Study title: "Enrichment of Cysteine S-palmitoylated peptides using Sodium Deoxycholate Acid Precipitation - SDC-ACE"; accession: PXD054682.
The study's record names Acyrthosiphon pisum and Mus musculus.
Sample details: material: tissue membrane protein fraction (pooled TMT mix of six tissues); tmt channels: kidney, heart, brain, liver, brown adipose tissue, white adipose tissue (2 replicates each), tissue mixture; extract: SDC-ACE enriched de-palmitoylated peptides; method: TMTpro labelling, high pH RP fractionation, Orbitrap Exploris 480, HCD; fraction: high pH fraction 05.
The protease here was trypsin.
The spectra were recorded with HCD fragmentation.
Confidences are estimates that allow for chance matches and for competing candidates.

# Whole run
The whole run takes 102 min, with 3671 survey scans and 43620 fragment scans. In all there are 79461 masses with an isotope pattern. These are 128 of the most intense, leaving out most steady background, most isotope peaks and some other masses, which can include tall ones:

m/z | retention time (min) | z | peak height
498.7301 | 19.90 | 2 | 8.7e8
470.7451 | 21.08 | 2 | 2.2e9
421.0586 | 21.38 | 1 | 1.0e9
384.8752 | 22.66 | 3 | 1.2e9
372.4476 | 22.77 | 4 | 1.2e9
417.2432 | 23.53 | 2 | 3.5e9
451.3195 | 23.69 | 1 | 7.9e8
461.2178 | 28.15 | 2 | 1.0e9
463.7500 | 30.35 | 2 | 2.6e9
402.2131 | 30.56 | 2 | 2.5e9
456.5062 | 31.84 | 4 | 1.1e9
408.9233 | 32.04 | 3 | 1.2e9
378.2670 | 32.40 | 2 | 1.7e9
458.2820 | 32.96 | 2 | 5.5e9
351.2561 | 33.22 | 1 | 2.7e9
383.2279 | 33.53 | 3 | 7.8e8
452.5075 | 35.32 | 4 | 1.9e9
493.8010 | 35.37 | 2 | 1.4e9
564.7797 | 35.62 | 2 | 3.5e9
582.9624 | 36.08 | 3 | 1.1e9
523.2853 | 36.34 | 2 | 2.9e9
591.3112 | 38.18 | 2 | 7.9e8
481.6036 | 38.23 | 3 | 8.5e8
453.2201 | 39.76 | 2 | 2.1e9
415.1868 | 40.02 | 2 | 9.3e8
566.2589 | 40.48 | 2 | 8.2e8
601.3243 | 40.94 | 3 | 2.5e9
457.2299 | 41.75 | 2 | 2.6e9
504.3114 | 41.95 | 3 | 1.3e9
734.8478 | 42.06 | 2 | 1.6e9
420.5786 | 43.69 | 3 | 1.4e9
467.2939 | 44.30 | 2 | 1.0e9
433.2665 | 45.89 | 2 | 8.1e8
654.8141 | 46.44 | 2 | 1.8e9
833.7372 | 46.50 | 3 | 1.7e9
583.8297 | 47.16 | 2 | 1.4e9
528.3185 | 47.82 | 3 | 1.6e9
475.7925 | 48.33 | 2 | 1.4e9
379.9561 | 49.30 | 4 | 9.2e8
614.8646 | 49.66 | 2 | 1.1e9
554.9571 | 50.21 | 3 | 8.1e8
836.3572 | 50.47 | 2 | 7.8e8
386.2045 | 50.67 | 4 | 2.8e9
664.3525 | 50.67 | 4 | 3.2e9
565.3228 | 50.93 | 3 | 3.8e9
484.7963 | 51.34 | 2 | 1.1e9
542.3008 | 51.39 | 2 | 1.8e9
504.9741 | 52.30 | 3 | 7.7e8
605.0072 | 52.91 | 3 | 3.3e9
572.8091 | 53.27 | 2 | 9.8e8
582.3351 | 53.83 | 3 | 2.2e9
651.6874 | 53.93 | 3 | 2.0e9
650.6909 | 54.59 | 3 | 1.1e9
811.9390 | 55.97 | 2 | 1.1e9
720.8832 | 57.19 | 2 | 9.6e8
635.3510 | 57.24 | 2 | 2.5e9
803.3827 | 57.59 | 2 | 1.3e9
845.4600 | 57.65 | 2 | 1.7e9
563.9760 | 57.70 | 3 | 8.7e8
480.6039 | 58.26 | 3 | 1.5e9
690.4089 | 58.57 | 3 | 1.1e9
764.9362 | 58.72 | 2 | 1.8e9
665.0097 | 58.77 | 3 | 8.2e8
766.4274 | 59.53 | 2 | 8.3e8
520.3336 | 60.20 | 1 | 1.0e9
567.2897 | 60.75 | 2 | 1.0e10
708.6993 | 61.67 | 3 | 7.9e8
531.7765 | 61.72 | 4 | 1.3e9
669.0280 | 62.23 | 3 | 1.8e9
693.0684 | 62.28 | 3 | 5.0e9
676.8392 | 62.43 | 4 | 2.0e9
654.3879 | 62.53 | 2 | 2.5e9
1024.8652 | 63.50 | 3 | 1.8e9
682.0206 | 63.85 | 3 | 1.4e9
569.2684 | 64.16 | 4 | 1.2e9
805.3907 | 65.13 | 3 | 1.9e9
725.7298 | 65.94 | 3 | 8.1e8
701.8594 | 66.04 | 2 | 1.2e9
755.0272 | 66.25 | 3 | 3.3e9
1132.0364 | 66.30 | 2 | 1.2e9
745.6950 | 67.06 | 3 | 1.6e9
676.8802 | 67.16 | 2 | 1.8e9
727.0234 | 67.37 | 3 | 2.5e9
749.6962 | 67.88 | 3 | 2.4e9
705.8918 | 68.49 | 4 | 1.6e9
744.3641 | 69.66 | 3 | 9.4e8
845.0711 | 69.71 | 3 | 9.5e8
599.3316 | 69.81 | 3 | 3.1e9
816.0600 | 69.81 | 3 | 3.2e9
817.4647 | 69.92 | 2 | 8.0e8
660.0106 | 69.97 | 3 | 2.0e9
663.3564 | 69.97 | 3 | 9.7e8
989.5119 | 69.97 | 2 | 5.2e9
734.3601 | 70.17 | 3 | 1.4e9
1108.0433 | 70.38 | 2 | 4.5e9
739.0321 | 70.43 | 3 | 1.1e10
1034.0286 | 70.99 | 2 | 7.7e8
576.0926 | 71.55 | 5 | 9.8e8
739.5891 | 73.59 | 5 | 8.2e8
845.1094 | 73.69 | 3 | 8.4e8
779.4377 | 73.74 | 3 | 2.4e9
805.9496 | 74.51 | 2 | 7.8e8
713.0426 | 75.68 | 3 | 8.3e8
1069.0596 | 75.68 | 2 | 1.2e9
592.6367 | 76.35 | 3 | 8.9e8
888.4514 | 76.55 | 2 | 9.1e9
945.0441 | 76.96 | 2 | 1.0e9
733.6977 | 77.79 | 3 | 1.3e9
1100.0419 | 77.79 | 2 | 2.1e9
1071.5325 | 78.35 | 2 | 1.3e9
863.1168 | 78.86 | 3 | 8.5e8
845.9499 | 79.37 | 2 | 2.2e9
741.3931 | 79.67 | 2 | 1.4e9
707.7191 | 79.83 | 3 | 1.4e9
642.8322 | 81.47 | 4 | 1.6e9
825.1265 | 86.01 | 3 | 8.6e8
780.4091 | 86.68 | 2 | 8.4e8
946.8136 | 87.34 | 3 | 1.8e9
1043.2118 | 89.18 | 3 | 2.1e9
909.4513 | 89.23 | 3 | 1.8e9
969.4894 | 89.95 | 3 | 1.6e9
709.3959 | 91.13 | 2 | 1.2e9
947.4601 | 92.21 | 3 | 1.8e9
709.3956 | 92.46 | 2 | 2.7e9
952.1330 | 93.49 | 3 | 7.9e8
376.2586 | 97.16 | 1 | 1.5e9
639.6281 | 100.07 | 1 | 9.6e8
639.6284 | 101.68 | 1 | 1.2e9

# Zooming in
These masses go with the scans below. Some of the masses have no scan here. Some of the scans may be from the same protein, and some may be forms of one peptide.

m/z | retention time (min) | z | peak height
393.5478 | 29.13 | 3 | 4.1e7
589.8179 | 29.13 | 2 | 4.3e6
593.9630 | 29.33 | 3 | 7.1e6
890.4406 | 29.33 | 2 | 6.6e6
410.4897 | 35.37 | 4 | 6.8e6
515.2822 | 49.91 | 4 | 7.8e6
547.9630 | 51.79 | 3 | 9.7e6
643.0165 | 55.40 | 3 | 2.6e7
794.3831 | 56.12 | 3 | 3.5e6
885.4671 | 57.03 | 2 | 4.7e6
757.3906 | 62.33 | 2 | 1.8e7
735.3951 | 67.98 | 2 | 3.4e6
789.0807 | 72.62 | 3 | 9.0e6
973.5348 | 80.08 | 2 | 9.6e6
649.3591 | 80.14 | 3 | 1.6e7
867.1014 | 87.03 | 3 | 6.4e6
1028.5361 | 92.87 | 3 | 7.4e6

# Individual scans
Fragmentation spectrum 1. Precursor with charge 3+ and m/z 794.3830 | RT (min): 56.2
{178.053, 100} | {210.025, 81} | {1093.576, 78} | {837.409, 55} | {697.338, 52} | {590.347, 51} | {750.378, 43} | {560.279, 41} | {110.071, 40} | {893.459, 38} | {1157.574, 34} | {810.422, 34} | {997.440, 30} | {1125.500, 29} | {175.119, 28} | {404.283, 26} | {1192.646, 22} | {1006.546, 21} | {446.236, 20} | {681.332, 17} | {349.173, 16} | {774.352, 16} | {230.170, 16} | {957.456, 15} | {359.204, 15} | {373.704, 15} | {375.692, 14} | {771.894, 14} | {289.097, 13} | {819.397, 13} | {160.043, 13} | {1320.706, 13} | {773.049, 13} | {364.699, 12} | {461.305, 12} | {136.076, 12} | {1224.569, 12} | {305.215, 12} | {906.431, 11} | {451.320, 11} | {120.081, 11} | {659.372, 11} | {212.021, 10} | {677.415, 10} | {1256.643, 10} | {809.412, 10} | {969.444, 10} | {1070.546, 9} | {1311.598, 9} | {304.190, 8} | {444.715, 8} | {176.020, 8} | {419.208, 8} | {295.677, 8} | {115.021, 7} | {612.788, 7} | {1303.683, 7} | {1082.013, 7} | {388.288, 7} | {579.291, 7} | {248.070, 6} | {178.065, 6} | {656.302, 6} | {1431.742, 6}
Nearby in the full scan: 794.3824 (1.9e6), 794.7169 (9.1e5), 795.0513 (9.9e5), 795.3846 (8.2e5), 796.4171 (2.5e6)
Fragment ions:
H immonium 110.07
y1 175.12
int C(cam)S 248.07
int C(cam)Q 289.10
tag ion 305.22
y6++ 349.17
y3 359.20
b1 404.28
y4 446.24
b2 461.31
y5 560.28
y10++ 579.29
b3 590.35
y6 697.34
b4 750.38
parent-CH4SO+++ 773.05
a5 809.41
y7 810.42
b5-H2O 819.40
b5 837.41
y8-CH4SO 893.46
y8 957.46
a6 969.44
b6 997.44
y9-CH4SO 1006.55
y9 1070.55
y10-CH4SO 1093.58
b7 1125.50
y10 1157.57
y11-CH4SO 1192.65
b8 1224.57
y11 1256.64
b9 1311.60
y12-CH4SO 1320.71
Plausible peptides:
- (tmtpro)-VGEC(cam)SC(cam)QVSLM(ox)LHNSPSR | very high, 99%
Source protein: Myosin light chain kinase, smooth muscle (Mylk, Q6PDN3)

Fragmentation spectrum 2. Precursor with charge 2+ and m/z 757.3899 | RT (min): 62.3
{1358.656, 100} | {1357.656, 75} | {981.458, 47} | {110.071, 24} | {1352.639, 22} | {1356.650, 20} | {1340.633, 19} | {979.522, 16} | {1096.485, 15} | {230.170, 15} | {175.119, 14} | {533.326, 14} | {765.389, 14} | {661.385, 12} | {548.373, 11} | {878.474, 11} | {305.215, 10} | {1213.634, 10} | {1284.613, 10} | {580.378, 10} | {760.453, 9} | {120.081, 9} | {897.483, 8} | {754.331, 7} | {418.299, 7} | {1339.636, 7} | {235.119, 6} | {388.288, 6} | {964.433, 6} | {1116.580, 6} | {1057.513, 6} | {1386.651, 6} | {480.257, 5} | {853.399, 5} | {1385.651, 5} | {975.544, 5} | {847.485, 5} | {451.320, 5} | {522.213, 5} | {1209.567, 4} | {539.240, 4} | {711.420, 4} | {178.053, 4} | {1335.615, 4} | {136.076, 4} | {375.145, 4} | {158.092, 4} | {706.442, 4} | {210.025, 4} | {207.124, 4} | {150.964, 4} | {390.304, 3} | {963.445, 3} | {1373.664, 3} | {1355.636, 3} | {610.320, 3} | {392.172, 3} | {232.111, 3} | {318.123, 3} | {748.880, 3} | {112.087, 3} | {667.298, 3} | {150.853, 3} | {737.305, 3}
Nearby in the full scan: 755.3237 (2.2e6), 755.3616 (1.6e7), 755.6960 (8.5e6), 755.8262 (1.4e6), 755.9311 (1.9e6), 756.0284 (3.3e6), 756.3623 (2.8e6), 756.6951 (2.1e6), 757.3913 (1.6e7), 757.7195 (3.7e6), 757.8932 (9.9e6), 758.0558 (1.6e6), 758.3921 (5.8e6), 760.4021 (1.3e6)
Fragment ions:
R-NH3 immonium 112.09
F immonium 120.08
y1-NH3 158.09
y1 175.12
tag ion 305.22
y2-NH3 318.12
y3-NH3 375.15
a1 390.30
y3 392.17
b1 418.30
y4-NH3 522.21
b2 533.33
y4 539.24
b3 661.39
y5 667.30
y6-NH3 737.31
parent-NH3++ 748.88
y6 754.33
b4 760.45
b5 847.49
y7 853.40
y8-H2O 963.45
y8-NH3 964.43
b6 975.54
y8 981.46
y9 1096.49
Plausible peptides:
- (tmtpro)-LDQVSQFGC(cam)R | very high, 99%
Source protein: Protein O-GlcNAcase (Oga, Q9EQQ9)

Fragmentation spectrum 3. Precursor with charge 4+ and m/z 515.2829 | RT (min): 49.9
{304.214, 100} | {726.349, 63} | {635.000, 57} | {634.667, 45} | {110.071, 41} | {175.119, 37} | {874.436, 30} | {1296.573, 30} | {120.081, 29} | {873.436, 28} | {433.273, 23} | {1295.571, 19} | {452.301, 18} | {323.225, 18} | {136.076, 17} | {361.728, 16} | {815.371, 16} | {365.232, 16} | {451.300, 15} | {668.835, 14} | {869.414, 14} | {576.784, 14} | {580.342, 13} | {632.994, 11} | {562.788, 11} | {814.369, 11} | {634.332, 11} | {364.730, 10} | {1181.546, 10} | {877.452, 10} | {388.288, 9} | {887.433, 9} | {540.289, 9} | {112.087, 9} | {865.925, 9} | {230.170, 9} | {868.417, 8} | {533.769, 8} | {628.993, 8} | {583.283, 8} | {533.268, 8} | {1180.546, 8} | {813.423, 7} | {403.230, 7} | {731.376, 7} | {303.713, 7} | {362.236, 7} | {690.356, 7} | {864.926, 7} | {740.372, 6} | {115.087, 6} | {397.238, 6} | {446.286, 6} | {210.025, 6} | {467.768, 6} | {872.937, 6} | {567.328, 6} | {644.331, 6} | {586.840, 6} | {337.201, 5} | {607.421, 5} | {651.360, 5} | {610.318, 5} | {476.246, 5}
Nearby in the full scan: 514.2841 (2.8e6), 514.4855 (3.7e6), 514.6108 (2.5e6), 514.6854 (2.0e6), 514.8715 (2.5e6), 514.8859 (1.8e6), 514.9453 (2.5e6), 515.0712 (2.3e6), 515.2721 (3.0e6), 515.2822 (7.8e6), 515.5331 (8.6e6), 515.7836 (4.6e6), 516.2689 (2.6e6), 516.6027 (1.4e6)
Fragment ions:
R-NH3 immonium 112.09
F immonium 120.08
y1 175.12
y2++ 304.21
y3++ 361.73
b1 362.24
y7+++ 397.24
b2 433.27
y5++ 467.77
b3 580.34
y7-NH3++ 586.84
y2 607.42
y8-NH3++ 651.36
b9++ 668.84
b10++ 726.35
y9-NH3++ 731.38
b4 740.37
y10++ 813.42
b5 869.41
Plausible peptides:
- (tmtpro)-GAFC(cam)EVRPDDK(tmtpro)R | very high, 99%
Source protein: Protein O-GlcNAcase (Oga, Q9EQQ9)

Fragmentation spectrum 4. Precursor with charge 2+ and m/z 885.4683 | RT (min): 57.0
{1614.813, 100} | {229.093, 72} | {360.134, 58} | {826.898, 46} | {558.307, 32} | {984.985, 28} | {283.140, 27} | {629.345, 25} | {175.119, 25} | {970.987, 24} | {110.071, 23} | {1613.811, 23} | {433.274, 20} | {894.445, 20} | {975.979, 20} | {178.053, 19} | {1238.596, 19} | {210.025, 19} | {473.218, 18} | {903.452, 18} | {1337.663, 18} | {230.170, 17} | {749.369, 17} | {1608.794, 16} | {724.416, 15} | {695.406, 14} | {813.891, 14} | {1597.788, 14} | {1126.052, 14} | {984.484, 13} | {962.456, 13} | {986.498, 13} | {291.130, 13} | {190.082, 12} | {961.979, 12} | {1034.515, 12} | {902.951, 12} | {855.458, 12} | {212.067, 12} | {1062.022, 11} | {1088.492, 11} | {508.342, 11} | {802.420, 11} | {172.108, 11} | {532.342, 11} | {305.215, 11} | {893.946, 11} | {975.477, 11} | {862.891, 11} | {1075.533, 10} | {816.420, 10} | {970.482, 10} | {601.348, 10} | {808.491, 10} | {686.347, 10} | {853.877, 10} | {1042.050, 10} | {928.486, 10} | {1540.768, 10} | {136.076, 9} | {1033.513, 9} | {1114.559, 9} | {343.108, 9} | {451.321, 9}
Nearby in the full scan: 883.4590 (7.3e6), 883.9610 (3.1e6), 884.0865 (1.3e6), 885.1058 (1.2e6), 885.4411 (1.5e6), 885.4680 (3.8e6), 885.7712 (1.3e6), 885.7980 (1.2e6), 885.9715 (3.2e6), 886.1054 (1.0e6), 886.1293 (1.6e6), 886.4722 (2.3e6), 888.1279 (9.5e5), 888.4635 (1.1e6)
Fragment ions:
Y immonium 136.08
y1 175.12
tag ion 305.22
b1 433.27
y8-NH3++ 473.22
b2 532.34
y5 601.35
b3 695.41
y7 802.42
b4 808.49
y8 962.46
y9 1075.53
y10 1238.60
y11 1337.66
Plausible peptides:
- (tmtpro)-QVYIC(cam)SNNIQAR | very high, 99%
Source protein: Metalloreductase STEAP2 (Steap2, Q8BWB6)

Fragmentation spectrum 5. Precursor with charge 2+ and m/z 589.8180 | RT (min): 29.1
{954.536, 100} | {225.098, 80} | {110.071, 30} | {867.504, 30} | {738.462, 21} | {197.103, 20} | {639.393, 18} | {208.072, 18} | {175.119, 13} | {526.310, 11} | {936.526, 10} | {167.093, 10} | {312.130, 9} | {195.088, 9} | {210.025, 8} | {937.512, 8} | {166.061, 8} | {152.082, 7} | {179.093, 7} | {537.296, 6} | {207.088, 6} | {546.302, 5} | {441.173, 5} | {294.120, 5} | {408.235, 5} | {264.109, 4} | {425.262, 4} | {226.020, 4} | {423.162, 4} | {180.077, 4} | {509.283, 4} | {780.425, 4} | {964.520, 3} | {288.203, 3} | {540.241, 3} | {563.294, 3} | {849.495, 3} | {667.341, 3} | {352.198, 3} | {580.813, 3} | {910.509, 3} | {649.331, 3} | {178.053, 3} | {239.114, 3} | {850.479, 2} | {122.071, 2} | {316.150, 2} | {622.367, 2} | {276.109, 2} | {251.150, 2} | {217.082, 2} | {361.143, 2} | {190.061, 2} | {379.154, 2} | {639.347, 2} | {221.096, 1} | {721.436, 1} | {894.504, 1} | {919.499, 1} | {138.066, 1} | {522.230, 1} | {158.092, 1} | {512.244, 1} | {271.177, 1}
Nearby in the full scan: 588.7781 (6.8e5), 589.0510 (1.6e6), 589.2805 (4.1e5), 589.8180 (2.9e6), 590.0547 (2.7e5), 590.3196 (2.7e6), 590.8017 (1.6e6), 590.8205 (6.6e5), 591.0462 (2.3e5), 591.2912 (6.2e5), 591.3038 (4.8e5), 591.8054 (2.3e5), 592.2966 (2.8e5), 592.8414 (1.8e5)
Fragment ions:
H immonium 110.07
y1-NH3 158.09
y1 175.12
a2 197.10
b2-H2O 207.09
int SE 217.08
b2 225.10
int TH 239.11
int HL 251.15
y2-NH3 271.18
y2 288.20
b3-H2O 294.12
b3 312.13
int SEV 316.15
int ITH 352.20
y3-NH3 408.24
b4-H2O 423.16
y3 425.26
b4 441.17
y4-NH3 509.28
a5 512.24
b5-H2O 522.23
y4 526.31
y9-H2O++ 537.30
b5 540.24
y9++ 546.30
parent-H2O++ 580.81
y5-NH3 622.37
y5 639.39
y6-NH3 721.44
y6 738.46
y7-H2O 849.50
y7-NH3 850.48
y7 867.50
y8-H2O 936.53
y8-NH3 937.51
y8 954.54
Plausible peptides:
- SHSEVITHLR | very high, 99%
Source protein: LETM1 domain-containing protein 1 (Letmd1, Q924L1)

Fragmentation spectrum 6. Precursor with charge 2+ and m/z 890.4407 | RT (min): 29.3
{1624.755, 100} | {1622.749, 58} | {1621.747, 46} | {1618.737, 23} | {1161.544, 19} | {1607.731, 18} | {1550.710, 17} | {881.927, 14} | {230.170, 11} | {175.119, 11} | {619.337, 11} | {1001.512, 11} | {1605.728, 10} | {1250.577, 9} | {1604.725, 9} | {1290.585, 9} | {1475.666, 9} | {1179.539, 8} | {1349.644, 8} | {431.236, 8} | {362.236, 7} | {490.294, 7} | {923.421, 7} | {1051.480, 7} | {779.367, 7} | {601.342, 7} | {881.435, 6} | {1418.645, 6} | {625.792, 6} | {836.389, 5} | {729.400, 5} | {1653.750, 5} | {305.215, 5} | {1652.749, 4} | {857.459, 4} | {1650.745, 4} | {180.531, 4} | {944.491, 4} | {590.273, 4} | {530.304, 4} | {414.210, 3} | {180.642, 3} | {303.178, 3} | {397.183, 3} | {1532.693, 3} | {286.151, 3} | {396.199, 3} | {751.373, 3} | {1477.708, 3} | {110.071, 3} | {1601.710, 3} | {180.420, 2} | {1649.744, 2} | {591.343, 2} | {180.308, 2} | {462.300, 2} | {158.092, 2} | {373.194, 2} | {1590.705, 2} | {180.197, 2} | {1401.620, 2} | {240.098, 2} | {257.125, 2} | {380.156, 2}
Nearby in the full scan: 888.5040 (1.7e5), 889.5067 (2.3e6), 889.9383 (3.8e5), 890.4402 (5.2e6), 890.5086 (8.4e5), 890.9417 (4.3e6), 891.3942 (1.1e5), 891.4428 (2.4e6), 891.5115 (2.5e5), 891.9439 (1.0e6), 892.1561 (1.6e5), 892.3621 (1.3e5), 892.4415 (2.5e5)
Fragment ions:
y1-NH3 158.09
y1 175.12
y2-NH3 286.15
y2 303.18
tag ion 305.22
b1 362.24
y3-NH3 414.21
y3 431.24
a2 462.30
b2 490.29
y4 530.30
a3 591.34
y5 601.34
b3 619.34
y6 729.40
a4 751.37
b4 779.37
b5 836.39
y7 857.46
parent-H2O++ 881.44
parent-NH3++ 881.93
b6 923.42
y8 944.49
y9 1001.51
b7 1051.48
y10 1161.54
b8 1179.54
b9 1250.58
y11 1290.59
b10 1349.64
y12-NH3 1401.62
y12 1418.65
b11 1477.71
Plausible peptides:
- (tmtpro)-GQEC(cam)GSQQAVQQR | very high, 99%
Source protein: Paladin (Pald1, P70261)

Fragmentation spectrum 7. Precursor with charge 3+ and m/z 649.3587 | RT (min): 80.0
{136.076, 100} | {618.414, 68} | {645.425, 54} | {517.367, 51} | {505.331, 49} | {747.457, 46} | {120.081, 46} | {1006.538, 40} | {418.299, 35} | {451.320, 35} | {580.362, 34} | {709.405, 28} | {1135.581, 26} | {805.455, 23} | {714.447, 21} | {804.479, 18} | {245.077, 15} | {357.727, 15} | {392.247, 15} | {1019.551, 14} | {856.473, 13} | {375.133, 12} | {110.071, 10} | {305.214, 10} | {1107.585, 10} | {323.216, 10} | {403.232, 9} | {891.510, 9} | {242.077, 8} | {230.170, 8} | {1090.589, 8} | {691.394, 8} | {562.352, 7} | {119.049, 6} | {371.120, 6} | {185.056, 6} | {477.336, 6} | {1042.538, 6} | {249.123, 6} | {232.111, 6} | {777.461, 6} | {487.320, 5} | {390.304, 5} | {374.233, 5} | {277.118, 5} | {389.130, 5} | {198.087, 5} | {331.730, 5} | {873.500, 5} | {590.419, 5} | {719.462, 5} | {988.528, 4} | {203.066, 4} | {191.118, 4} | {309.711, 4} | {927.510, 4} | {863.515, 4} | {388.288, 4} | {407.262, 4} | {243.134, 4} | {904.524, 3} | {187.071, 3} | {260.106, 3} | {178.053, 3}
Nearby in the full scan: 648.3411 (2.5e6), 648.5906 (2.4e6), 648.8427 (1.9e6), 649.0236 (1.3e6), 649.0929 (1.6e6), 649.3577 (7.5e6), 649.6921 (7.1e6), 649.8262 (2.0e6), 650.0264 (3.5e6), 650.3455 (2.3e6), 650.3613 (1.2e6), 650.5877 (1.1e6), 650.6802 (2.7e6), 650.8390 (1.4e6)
Fragment ions:
F immonium 120.08
tag ion 305.21
int C(cam)VD 375.13
a1 390.30
b1 418.30
y1 451.32
b2 517.37
y2-H2O 562.35
y2 580.36
b3 645.43
y3-H2O 691.39
y3 709.41
a4 777.46
b4 805.46
y4 856.47
b5 904.52
y5 927.51
b6 1019.55
y6 1042.54
b7 1090.59
Plausible peptides:
- (tmtpro)-LVQC(cam)VDAFEEK(tmtpro) | very high, 99%
Source protein: Myosin light chain kinase, smooth muscle (Mylk, Q6PDN3)

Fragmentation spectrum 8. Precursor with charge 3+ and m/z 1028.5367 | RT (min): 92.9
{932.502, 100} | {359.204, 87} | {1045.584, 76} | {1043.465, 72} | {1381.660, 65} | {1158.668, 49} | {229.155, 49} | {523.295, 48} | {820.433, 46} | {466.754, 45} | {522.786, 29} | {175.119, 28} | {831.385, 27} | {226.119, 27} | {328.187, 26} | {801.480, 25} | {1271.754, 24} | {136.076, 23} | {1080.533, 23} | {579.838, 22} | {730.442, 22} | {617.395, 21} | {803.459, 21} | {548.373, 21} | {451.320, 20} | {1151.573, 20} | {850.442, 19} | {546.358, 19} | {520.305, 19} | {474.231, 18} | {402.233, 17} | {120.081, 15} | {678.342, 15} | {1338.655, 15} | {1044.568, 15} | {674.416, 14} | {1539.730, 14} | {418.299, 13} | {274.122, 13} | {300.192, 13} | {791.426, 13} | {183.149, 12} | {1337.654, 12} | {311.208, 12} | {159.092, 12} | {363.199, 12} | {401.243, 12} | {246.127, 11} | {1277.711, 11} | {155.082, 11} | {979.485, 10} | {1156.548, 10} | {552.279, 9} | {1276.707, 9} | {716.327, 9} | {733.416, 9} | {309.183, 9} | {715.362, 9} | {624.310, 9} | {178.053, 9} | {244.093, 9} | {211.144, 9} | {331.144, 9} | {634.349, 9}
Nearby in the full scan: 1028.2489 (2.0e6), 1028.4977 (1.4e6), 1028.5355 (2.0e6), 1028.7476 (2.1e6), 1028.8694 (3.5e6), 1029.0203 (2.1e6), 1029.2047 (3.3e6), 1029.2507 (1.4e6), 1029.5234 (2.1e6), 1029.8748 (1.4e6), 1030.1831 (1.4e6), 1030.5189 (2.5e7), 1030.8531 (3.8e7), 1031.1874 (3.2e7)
Fragment ions:
int PG 155.08
y1 175.12
int IP-CO 183.15
int IP 211.14
int PGA 226.12
int LC(cam)-CO 246.13
int LC(cam) 274.12
int C(cam)LG 331.14
y3 359.20
b1 418.30
y4 474.23
b2 546.36
b3 617.40
b4 674.42
b5 803.46
y7 831.39
b6 932.50
y9 1043.47
b7 1045.58
y10 1156.55
b8 1158.67
b9 1271.75
y13 1381.66
y15 1539.73
Plausible peptides:
- (tmtpro)-LQAGEELLLC(cam)LGTPGAIPDLEDDPSR | very high, 99%
Source protein: Isoform 2 of CLIP-associating protein 2 (Clasp2, Q8BRT1-5) (or a close relative)

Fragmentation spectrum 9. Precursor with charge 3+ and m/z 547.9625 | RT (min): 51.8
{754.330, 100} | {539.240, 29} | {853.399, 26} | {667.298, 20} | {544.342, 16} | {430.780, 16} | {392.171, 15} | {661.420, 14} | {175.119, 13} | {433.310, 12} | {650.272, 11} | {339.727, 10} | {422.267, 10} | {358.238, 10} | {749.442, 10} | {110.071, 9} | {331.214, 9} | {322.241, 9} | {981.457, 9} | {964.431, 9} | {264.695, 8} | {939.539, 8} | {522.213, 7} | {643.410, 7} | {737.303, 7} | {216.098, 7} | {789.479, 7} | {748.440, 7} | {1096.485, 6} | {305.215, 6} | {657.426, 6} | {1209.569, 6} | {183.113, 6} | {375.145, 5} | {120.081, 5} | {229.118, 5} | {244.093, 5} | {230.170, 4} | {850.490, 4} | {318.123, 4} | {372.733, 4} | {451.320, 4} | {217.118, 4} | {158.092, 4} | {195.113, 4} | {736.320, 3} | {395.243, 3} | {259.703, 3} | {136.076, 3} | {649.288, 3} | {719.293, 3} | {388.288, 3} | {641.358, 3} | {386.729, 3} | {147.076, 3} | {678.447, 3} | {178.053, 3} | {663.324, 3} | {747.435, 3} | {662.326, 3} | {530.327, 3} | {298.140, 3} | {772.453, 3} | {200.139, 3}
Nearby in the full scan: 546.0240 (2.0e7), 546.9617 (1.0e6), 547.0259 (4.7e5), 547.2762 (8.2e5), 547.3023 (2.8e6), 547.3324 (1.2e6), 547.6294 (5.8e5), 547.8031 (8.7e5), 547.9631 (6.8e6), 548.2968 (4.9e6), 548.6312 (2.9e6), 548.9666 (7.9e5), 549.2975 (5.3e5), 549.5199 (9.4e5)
Relative to scan 2, the neutral mass is about 128.10 Da heavier. Shared peaks include scan 2's y1, y3, y4, y5, y6, y7, y8 and y9. Shifted by that mass: scan 2's b2 to 661.42 (b3 here), b3 to 789.48 (b4 here).
Fragment ions:
F immonium 120.08
y1-NH3 158.09
y1 175.12
int SQ 216.10
int LD 229.12
int DQ 244.09
b2-H2O++ 264.70
tag ion 305.22
y2-NH3 318.12
b3++ 331.21
y3-NH3 375.15
b4-NH3++ 386.73
y3 392.17
b4++ 395.24
b1 433.31
y4-NH3 522.21
y4 539.24
b3-H2O 643.41
y5-NH3 650.27
b3 661.42
y5 667.30
y6-H2O 736.32
y6-NH3 737.30
y6 754.33
b4-NH3 772.45
b4 789.48
y7 853.40
y8-NH3 964.43
y8 981.46
y9 1096.49
y10 1209.57
Plausible peptides:
- (tmtpro)-KLDQVSQFGC(cam)R | very high, 99%
Source protein: Protein O-GlcNAcase (Oga, Q9EQQ9)

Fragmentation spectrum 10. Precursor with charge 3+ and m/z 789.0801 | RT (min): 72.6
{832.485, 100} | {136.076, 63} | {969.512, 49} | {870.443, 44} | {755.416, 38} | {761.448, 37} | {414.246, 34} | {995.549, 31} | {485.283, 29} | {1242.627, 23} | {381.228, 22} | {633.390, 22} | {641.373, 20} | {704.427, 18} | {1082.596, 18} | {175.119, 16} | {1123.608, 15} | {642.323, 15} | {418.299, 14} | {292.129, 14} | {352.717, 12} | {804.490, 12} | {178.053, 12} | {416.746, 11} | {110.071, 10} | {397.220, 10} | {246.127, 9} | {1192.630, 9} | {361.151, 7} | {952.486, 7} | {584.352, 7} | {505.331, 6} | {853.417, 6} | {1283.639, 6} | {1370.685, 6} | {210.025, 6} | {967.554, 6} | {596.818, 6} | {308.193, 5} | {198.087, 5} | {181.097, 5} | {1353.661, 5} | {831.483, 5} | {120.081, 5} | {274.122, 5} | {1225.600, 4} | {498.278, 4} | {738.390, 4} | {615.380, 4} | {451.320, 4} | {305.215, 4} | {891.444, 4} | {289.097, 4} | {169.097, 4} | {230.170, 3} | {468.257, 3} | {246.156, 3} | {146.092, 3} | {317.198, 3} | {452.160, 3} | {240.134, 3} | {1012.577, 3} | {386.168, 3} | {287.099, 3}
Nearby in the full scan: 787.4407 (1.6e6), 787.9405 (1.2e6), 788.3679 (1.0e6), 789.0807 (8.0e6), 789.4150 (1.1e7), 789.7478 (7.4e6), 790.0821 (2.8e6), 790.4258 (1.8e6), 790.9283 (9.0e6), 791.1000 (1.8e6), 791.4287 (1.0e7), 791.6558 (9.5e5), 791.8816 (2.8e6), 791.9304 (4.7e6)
Fragment ions:
Y immonium 136.08
int AP 169.10
y1 175.12
int APA 240.13
int C(cam)I-CO 246.13
y2 246.16
int C(cam)I 274.12
int DNG 287.10
int QC(cam) 289.10
int YQ 292.13
tag ion 305.22
int VDNG 386.17
y4-NH3 397.22
y4 414.25
b1 418.30
int YQC(cam) 452.16
y5-NH3 468.26
y5 485.28
b2 505.33
y6 584.35
b3-H2O 615.38
b3 633.39
y7 641.37
b4 704.43
y8-NH3 738.39
y8 755.42
b5 761.45
a6 804.49
b6 832.49
y9-NH3 853.42
y9 870.44
y10-NH3 952.49
a7 967.55
y10 969.51
b7 995.55
y11 1082.60
b8 1123.61
y12-NH3 1225.60
y12 1242.63
b9 1283.64
y13-NH3 1353.66
y13 1370.69
Plausible peptides:
- (tmtpro)-LSQAGAYQC(cam)IVDNGVAPAAR | very high, 99%
Source protein: Nephrin (Nphs1, Q9QZS7)

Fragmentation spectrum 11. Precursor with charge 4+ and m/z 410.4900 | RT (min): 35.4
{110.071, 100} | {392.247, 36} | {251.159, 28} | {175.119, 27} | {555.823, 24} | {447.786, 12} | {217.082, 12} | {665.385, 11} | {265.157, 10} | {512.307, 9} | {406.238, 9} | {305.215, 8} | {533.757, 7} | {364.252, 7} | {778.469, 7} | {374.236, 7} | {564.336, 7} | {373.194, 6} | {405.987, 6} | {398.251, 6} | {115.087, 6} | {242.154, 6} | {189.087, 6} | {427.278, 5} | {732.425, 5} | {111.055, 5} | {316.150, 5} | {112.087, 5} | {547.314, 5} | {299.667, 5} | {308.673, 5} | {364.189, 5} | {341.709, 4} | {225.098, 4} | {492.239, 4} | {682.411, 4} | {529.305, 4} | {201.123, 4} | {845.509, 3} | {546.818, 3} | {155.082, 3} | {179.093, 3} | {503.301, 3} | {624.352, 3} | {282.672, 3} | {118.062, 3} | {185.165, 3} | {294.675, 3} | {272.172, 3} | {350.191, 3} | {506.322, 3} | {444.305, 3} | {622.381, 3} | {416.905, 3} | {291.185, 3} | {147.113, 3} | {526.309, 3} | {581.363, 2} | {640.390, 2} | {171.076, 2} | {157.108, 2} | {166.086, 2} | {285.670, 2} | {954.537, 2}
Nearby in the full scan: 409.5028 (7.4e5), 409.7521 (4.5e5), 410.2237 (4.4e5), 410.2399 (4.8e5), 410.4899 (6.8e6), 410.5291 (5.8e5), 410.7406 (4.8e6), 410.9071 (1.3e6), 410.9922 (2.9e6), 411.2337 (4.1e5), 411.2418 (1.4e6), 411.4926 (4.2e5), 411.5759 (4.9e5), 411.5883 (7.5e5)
Fragment ions:
H immonium 110.07
R-NH3 immonium 112.09
y1-H2O 157.11
y1 175.12
int SE-CO 189.09
int SE 217.08
int HS 225.10
b2++ 265.16
y4-NH3++ 282.67
y4++ 291.19
b3-H2O++ 299.67
tag ion 305.22
b3++ 308.67
int SEV 316.15
y5++ 341.71
b4-H2O++ 364.19
a1 364.25
b4++ 373.19
b1 392.25
y6++ 398.25
parent-H2O++++ 405.99
parent-NH3++++ 406.24
y3-NH3 427.28
y3 444.31
y7++ 447.79
y8-H2O++ 503.30
y8++ 512.31
b2 529.31
y9-H2O++ 546.82
y9-NH3++ 547.31
y9++ 555.82
y4-NH3 564.34
y4 581.36
y10++ 624.35
y5-NH3 665.39
y5 682.41
y6-NH3 778.47
Plausible peptides:
- (tmtpro)-SHSEVITHLRR | very high, 99%
Source protein: LETM1 domain-containing protein 1 (Letmd1, Q924L1)

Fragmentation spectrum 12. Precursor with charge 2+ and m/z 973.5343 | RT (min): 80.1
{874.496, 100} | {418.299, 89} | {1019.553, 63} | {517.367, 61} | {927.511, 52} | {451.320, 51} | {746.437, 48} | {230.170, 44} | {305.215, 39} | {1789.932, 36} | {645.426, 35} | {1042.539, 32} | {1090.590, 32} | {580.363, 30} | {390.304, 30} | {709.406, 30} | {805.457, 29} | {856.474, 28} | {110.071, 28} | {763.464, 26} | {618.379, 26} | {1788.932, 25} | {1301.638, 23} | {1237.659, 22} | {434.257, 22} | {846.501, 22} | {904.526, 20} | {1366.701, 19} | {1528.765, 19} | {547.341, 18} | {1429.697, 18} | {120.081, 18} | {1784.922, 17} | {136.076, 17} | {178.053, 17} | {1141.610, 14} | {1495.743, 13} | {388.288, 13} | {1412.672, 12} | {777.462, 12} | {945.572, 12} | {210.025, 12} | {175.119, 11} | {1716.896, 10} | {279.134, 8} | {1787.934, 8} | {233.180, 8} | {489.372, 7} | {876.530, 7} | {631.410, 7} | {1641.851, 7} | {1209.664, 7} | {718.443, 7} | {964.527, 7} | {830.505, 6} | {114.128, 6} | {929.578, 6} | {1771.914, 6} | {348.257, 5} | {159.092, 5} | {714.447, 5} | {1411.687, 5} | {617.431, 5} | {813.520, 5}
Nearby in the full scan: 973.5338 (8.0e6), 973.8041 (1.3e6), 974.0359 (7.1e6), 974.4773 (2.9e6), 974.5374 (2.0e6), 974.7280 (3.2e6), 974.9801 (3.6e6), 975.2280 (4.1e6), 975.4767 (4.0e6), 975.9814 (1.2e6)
The same neutral mass as scan 7, at another charge and at about the same time. The peaks in common include that scan's b6, b7, y1, y2, y3, y4, y5 and y6.
Fragment ions:
F immonium 120.08
tag ion 305.22
a1 390.30
b1 418.30
y1 451.32
a2 489.37
b2 517.37
y2 580.36
a3 617.43
b3 645.43
y3 709.41
a4 777.46
b4 805.46
y4 856.47
a5 876.53
b5 904.53
y5 927.51
parent-H2O++ 964.53
b6 1019.55
y6 1042.54
b7 1090.59
y7 1141.61
a8 1209.66
b8 1237.66
y8 1301.64
b9 1366.70
y9-H2O 1411.69
y9-NH3 1412.67
y9 1429.70
b10 1495.74
y10 1528.77
Plausible peptides:
- (tmtpro)-LVQC(cam)VDAFEEK(tmtpro) | very high, 99%
Source protein: Myosin light chain kinase, smooth muscle (Mylk, Q6PDN3)

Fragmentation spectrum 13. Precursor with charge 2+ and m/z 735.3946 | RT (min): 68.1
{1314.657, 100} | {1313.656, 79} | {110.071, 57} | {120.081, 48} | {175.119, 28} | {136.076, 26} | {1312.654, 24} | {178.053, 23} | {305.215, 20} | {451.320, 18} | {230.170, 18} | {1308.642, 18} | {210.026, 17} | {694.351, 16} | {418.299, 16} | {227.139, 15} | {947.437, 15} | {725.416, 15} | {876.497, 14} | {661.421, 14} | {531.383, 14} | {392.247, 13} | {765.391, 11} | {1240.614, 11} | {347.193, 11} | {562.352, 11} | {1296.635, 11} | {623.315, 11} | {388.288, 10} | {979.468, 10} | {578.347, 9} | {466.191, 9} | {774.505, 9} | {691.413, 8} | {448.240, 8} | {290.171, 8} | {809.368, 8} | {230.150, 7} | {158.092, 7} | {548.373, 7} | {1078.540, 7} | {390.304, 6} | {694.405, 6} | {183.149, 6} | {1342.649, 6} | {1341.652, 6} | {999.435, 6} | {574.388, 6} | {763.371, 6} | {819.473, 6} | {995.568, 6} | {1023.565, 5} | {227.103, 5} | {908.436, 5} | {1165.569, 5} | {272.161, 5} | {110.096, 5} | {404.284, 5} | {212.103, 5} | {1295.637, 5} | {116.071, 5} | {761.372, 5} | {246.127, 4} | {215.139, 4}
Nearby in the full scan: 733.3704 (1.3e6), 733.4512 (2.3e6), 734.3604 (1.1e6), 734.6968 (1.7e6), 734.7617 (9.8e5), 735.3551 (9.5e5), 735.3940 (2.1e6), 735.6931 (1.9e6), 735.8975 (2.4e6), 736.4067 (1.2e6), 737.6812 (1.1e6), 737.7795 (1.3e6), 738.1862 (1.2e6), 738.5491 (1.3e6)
Fragment ions:
y1-NH3 158.09
y1 175.12
tag ion 305.22
b1 392.25
y3 466.19
b3 562.35
b4 661.42
b5 774.51
y6 809.37
y7 908.44
y8 979.47
y9 1078.54
Plausible peptides:
- (tmtpro)-SVAVLTEC(cam)MR | high, 90%
Source protein: Pleckstrin homology domain containing, family G (with RhoGef domain) member 1 (Plekhg1, A0A5F8MPP0)

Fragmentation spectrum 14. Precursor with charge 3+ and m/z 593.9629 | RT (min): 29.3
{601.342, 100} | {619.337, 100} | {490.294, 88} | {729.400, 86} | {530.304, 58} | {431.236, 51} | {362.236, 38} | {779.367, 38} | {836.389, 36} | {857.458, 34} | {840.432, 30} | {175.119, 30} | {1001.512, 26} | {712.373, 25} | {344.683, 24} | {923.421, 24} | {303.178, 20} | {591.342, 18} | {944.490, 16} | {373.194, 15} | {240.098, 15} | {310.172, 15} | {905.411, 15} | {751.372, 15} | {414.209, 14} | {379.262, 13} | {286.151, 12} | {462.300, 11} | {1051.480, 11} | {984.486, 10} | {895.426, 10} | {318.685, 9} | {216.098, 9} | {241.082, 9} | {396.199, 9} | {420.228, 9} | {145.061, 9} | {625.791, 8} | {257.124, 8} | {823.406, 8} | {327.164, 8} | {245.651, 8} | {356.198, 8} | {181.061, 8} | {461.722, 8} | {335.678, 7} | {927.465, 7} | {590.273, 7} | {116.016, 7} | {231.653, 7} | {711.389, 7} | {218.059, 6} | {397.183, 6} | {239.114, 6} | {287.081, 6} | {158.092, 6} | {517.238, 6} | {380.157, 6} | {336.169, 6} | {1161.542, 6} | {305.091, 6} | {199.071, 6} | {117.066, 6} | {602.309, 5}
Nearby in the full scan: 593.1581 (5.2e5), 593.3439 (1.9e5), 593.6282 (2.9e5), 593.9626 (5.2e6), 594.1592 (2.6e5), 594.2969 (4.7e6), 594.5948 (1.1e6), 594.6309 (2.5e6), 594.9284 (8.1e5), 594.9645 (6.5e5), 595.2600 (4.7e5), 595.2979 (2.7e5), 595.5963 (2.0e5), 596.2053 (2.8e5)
The same neutral mass as scan 6, at another charge and at about the same time. The peaks in common include scan 6's y3, y4, y5, y6, y7, y8, y9 and y10.
Fragment ions:
int GS-CO 117.07
int GS 145.06
y1-NH3 158.09
y1 175.12
int SQ 216.10
int C(cam)G 218.06
int QQ 257.12
y2-NH3 286.15
int C(cam)GS-H2O 287.08
y2 303.18
int C(cam)GS 305.09
b1 362.24
y3-NH3 414.21
y3 431.24
a2 462.30
b2 490.29
y4 530.30
a3 591.34
y5 601.34
b3-NH3 602.31
b3 619.34
y6-NH3 712.37
y6 729.40
a4 751.37
b4 779.37
b5 836.39
y7-NH3 840.43
y7 857.46
a6 895.43
b6-H2O 905.41
b6 923.42
y8-NH3 927.47
y8 944.49
y9-NH3 984.49
y9 1001.51
b7 1051.48
y10 1161.54
Plausible peptides:
- (tmtpro)-GQEC(cam)GSQQAVQQR | very high, 99%
Source protein: Paladin (Pald1, P70261)

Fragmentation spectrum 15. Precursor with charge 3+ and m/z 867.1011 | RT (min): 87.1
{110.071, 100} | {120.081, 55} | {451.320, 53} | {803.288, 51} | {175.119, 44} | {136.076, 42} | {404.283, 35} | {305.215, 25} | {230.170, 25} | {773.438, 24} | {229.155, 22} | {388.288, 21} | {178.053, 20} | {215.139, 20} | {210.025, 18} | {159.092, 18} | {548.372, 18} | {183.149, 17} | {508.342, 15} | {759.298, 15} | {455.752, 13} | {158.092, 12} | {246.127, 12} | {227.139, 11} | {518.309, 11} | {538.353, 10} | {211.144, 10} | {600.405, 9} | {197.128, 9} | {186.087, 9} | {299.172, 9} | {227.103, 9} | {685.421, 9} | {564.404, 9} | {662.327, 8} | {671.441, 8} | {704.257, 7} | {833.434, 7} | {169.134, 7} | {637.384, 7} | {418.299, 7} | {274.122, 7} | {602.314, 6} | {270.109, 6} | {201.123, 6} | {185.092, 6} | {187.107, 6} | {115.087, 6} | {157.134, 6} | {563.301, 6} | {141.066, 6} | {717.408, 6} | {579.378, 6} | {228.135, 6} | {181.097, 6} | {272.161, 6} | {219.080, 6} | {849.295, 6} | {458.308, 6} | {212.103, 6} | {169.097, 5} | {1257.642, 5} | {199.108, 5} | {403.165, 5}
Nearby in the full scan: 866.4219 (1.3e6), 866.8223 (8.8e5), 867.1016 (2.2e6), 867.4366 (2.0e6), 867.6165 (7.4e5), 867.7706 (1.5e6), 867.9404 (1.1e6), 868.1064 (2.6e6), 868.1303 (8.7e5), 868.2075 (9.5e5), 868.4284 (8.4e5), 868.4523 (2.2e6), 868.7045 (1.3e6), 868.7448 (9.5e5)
Fragment ions:
F immonium 120.08
tag ion 305.22
y1 451.32
y2 538.35
y3 685.42
b5 833.43
Plausible peptides:
- (tmtpro)-EDNGLSLTC(cam)EAFSDAFSK(tmtpro) | low, 45%
Source protein: Nephrin (Nphs1, Q9QZS7), if the peptide is right

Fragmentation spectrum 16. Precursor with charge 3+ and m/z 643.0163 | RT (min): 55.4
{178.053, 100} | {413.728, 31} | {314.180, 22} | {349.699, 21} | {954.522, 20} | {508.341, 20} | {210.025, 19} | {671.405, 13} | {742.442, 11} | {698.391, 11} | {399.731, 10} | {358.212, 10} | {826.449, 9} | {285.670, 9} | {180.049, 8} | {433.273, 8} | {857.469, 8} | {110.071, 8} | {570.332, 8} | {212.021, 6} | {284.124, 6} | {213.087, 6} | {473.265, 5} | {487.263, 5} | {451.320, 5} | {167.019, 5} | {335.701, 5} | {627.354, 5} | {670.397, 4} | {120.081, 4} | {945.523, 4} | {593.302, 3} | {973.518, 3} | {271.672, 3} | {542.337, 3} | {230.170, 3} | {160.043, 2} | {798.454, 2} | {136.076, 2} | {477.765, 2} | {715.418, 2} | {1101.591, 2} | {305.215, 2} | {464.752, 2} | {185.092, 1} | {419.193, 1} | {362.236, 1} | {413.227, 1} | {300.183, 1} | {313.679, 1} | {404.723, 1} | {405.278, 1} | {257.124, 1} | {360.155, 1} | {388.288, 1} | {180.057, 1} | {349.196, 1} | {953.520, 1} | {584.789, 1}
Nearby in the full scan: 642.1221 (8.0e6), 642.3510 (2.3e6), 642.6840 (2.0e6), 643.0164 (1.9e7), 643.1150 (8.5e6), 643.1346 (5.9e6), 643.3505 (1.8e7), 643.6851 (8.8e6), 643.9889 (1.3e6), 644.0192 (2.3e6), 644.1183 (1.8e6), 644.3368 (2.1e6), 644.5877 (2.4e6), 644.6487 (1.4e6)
Fragment ions:
H immonium 110.07
F immonium 120.08
Y immonium 136.08
int PD-CO 185.09
int PD 213.09
int GAQ 257.12
int PDA 284.12
b3++ 285.67
tag ion 305.22
b4++ 314.18
b5++ 349.70
int FPD 360.16
b1 362.24
b6-H2O++ 404.72
a2 405.28
b6++ 413.73
b2 433.27
y1 451.32
y6++ 477.77
b7++ 487.26
y2 508.34
a3 542.34
b3 570.33
b9-NH3++ 584.79
b9++ 593.30
b4 627.35
a5 670.40
y3 671.41
b5 698.39
y4 742.44
a6 798.45
b6 826.45
y5 857.47
a7 945.52
y6 954.52
b7 973.52
y7 1101.59
Plausible peptides:
- (tmtpro)-GAHGAQFPDAYGK(tmtpro) | very high, 99%
Source protein: Transmembrane protein 256 (Tmem256, Q5F285)

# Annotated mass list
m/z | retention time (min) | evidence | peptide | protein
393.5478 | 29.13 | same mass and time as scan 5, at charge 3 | SHSEVITHLR | Letmd1
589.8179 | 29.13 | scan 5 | SHSEVITHLR | Letmd1
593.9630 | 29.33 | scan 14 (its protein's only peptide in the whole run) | (tmtpro)-GQEC(cam)GSQQAVQQR | Pald1 (rests on one peptide)
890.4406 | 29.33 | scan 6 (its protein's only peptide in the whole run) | (tmtpro)-GQEC(cam)GSQQAVQQR | Pald1 (rests on one peptide)
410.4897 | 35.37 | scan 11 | (tmtpro)-SHSEVITHLRR | Letmd1
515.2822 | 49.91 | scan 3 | (tmtpro)-GAFC(cam)EVRPDDK(tmtpro)R | Oga
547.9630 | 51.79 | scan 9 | (tmtpro)-KLDQVSQFGC(cam)R | Oga
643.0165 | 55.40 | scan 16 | (tmtpro)-GAHGAQFPDAYGK(tmtpro) | Tmem256
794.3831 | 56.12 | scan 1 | (tmtpro)-VGEC(cam)SC(cam)QVSLM(ox)LHNSPSR | Mylk
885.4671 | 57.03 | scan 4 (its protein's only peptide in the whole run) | (tmtpro)-QVYIC(cam)SNNIQAR | Steap2 (rests on one peptide)
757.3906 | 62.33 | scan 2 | (tmtpro)-LDQVSQFGC(cam)R | Oga
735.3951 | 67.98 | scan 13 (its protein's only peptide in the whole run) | (tmtpro)-SVAVLTEC(cam)MR | Plekhg1 (rests on one peptide)
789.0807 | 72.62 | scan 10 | (tmtpro)-LSQAGAYQC(cam)IVDNGVAPAAR | Nphs1
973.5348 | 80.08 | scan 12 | (tmtpro)-LVQC(cam)VDAFEEK(tmtpro) | Mylk
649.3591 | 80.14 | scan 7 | (tmtpro)-LVQC(cam)VDAFEEK(tmtpro) | Mylk
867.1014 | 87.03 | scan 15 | (tmtpro)-EDNGLSLTC(cam)EAFSDAFSK(tmtpro) (only a guess) | Nphs1, if the peptide is right
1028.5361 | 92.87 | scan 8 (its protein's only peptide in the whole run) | (tmtpro)-LQAGEELLLC(cam)LGTPGAIPDLEDDPSR | Clasp2 (or a close relative) (rests on one peptide)

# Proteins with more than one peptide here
- Scans 1, 7 and 12: 2 peptides of Myosin light chain kinase, smooth muscle (Mylk, Q6PDN3). These scans cover residues 788-805 and 1543-1553 of its 1941 residues.
- Scans 2, 3 and 9: 3 peptides of Protein O-GlcNAcase (Oga, Q9EQQ9). These scans cover residues 157-167 and 875-886 of its 916 residues.
- Scans 5 and 11: 2 peptides of LETM1 domain-containing protein 1 (Letmd1, Q924L1). These scans cover residues 190-200 of its 360 residues.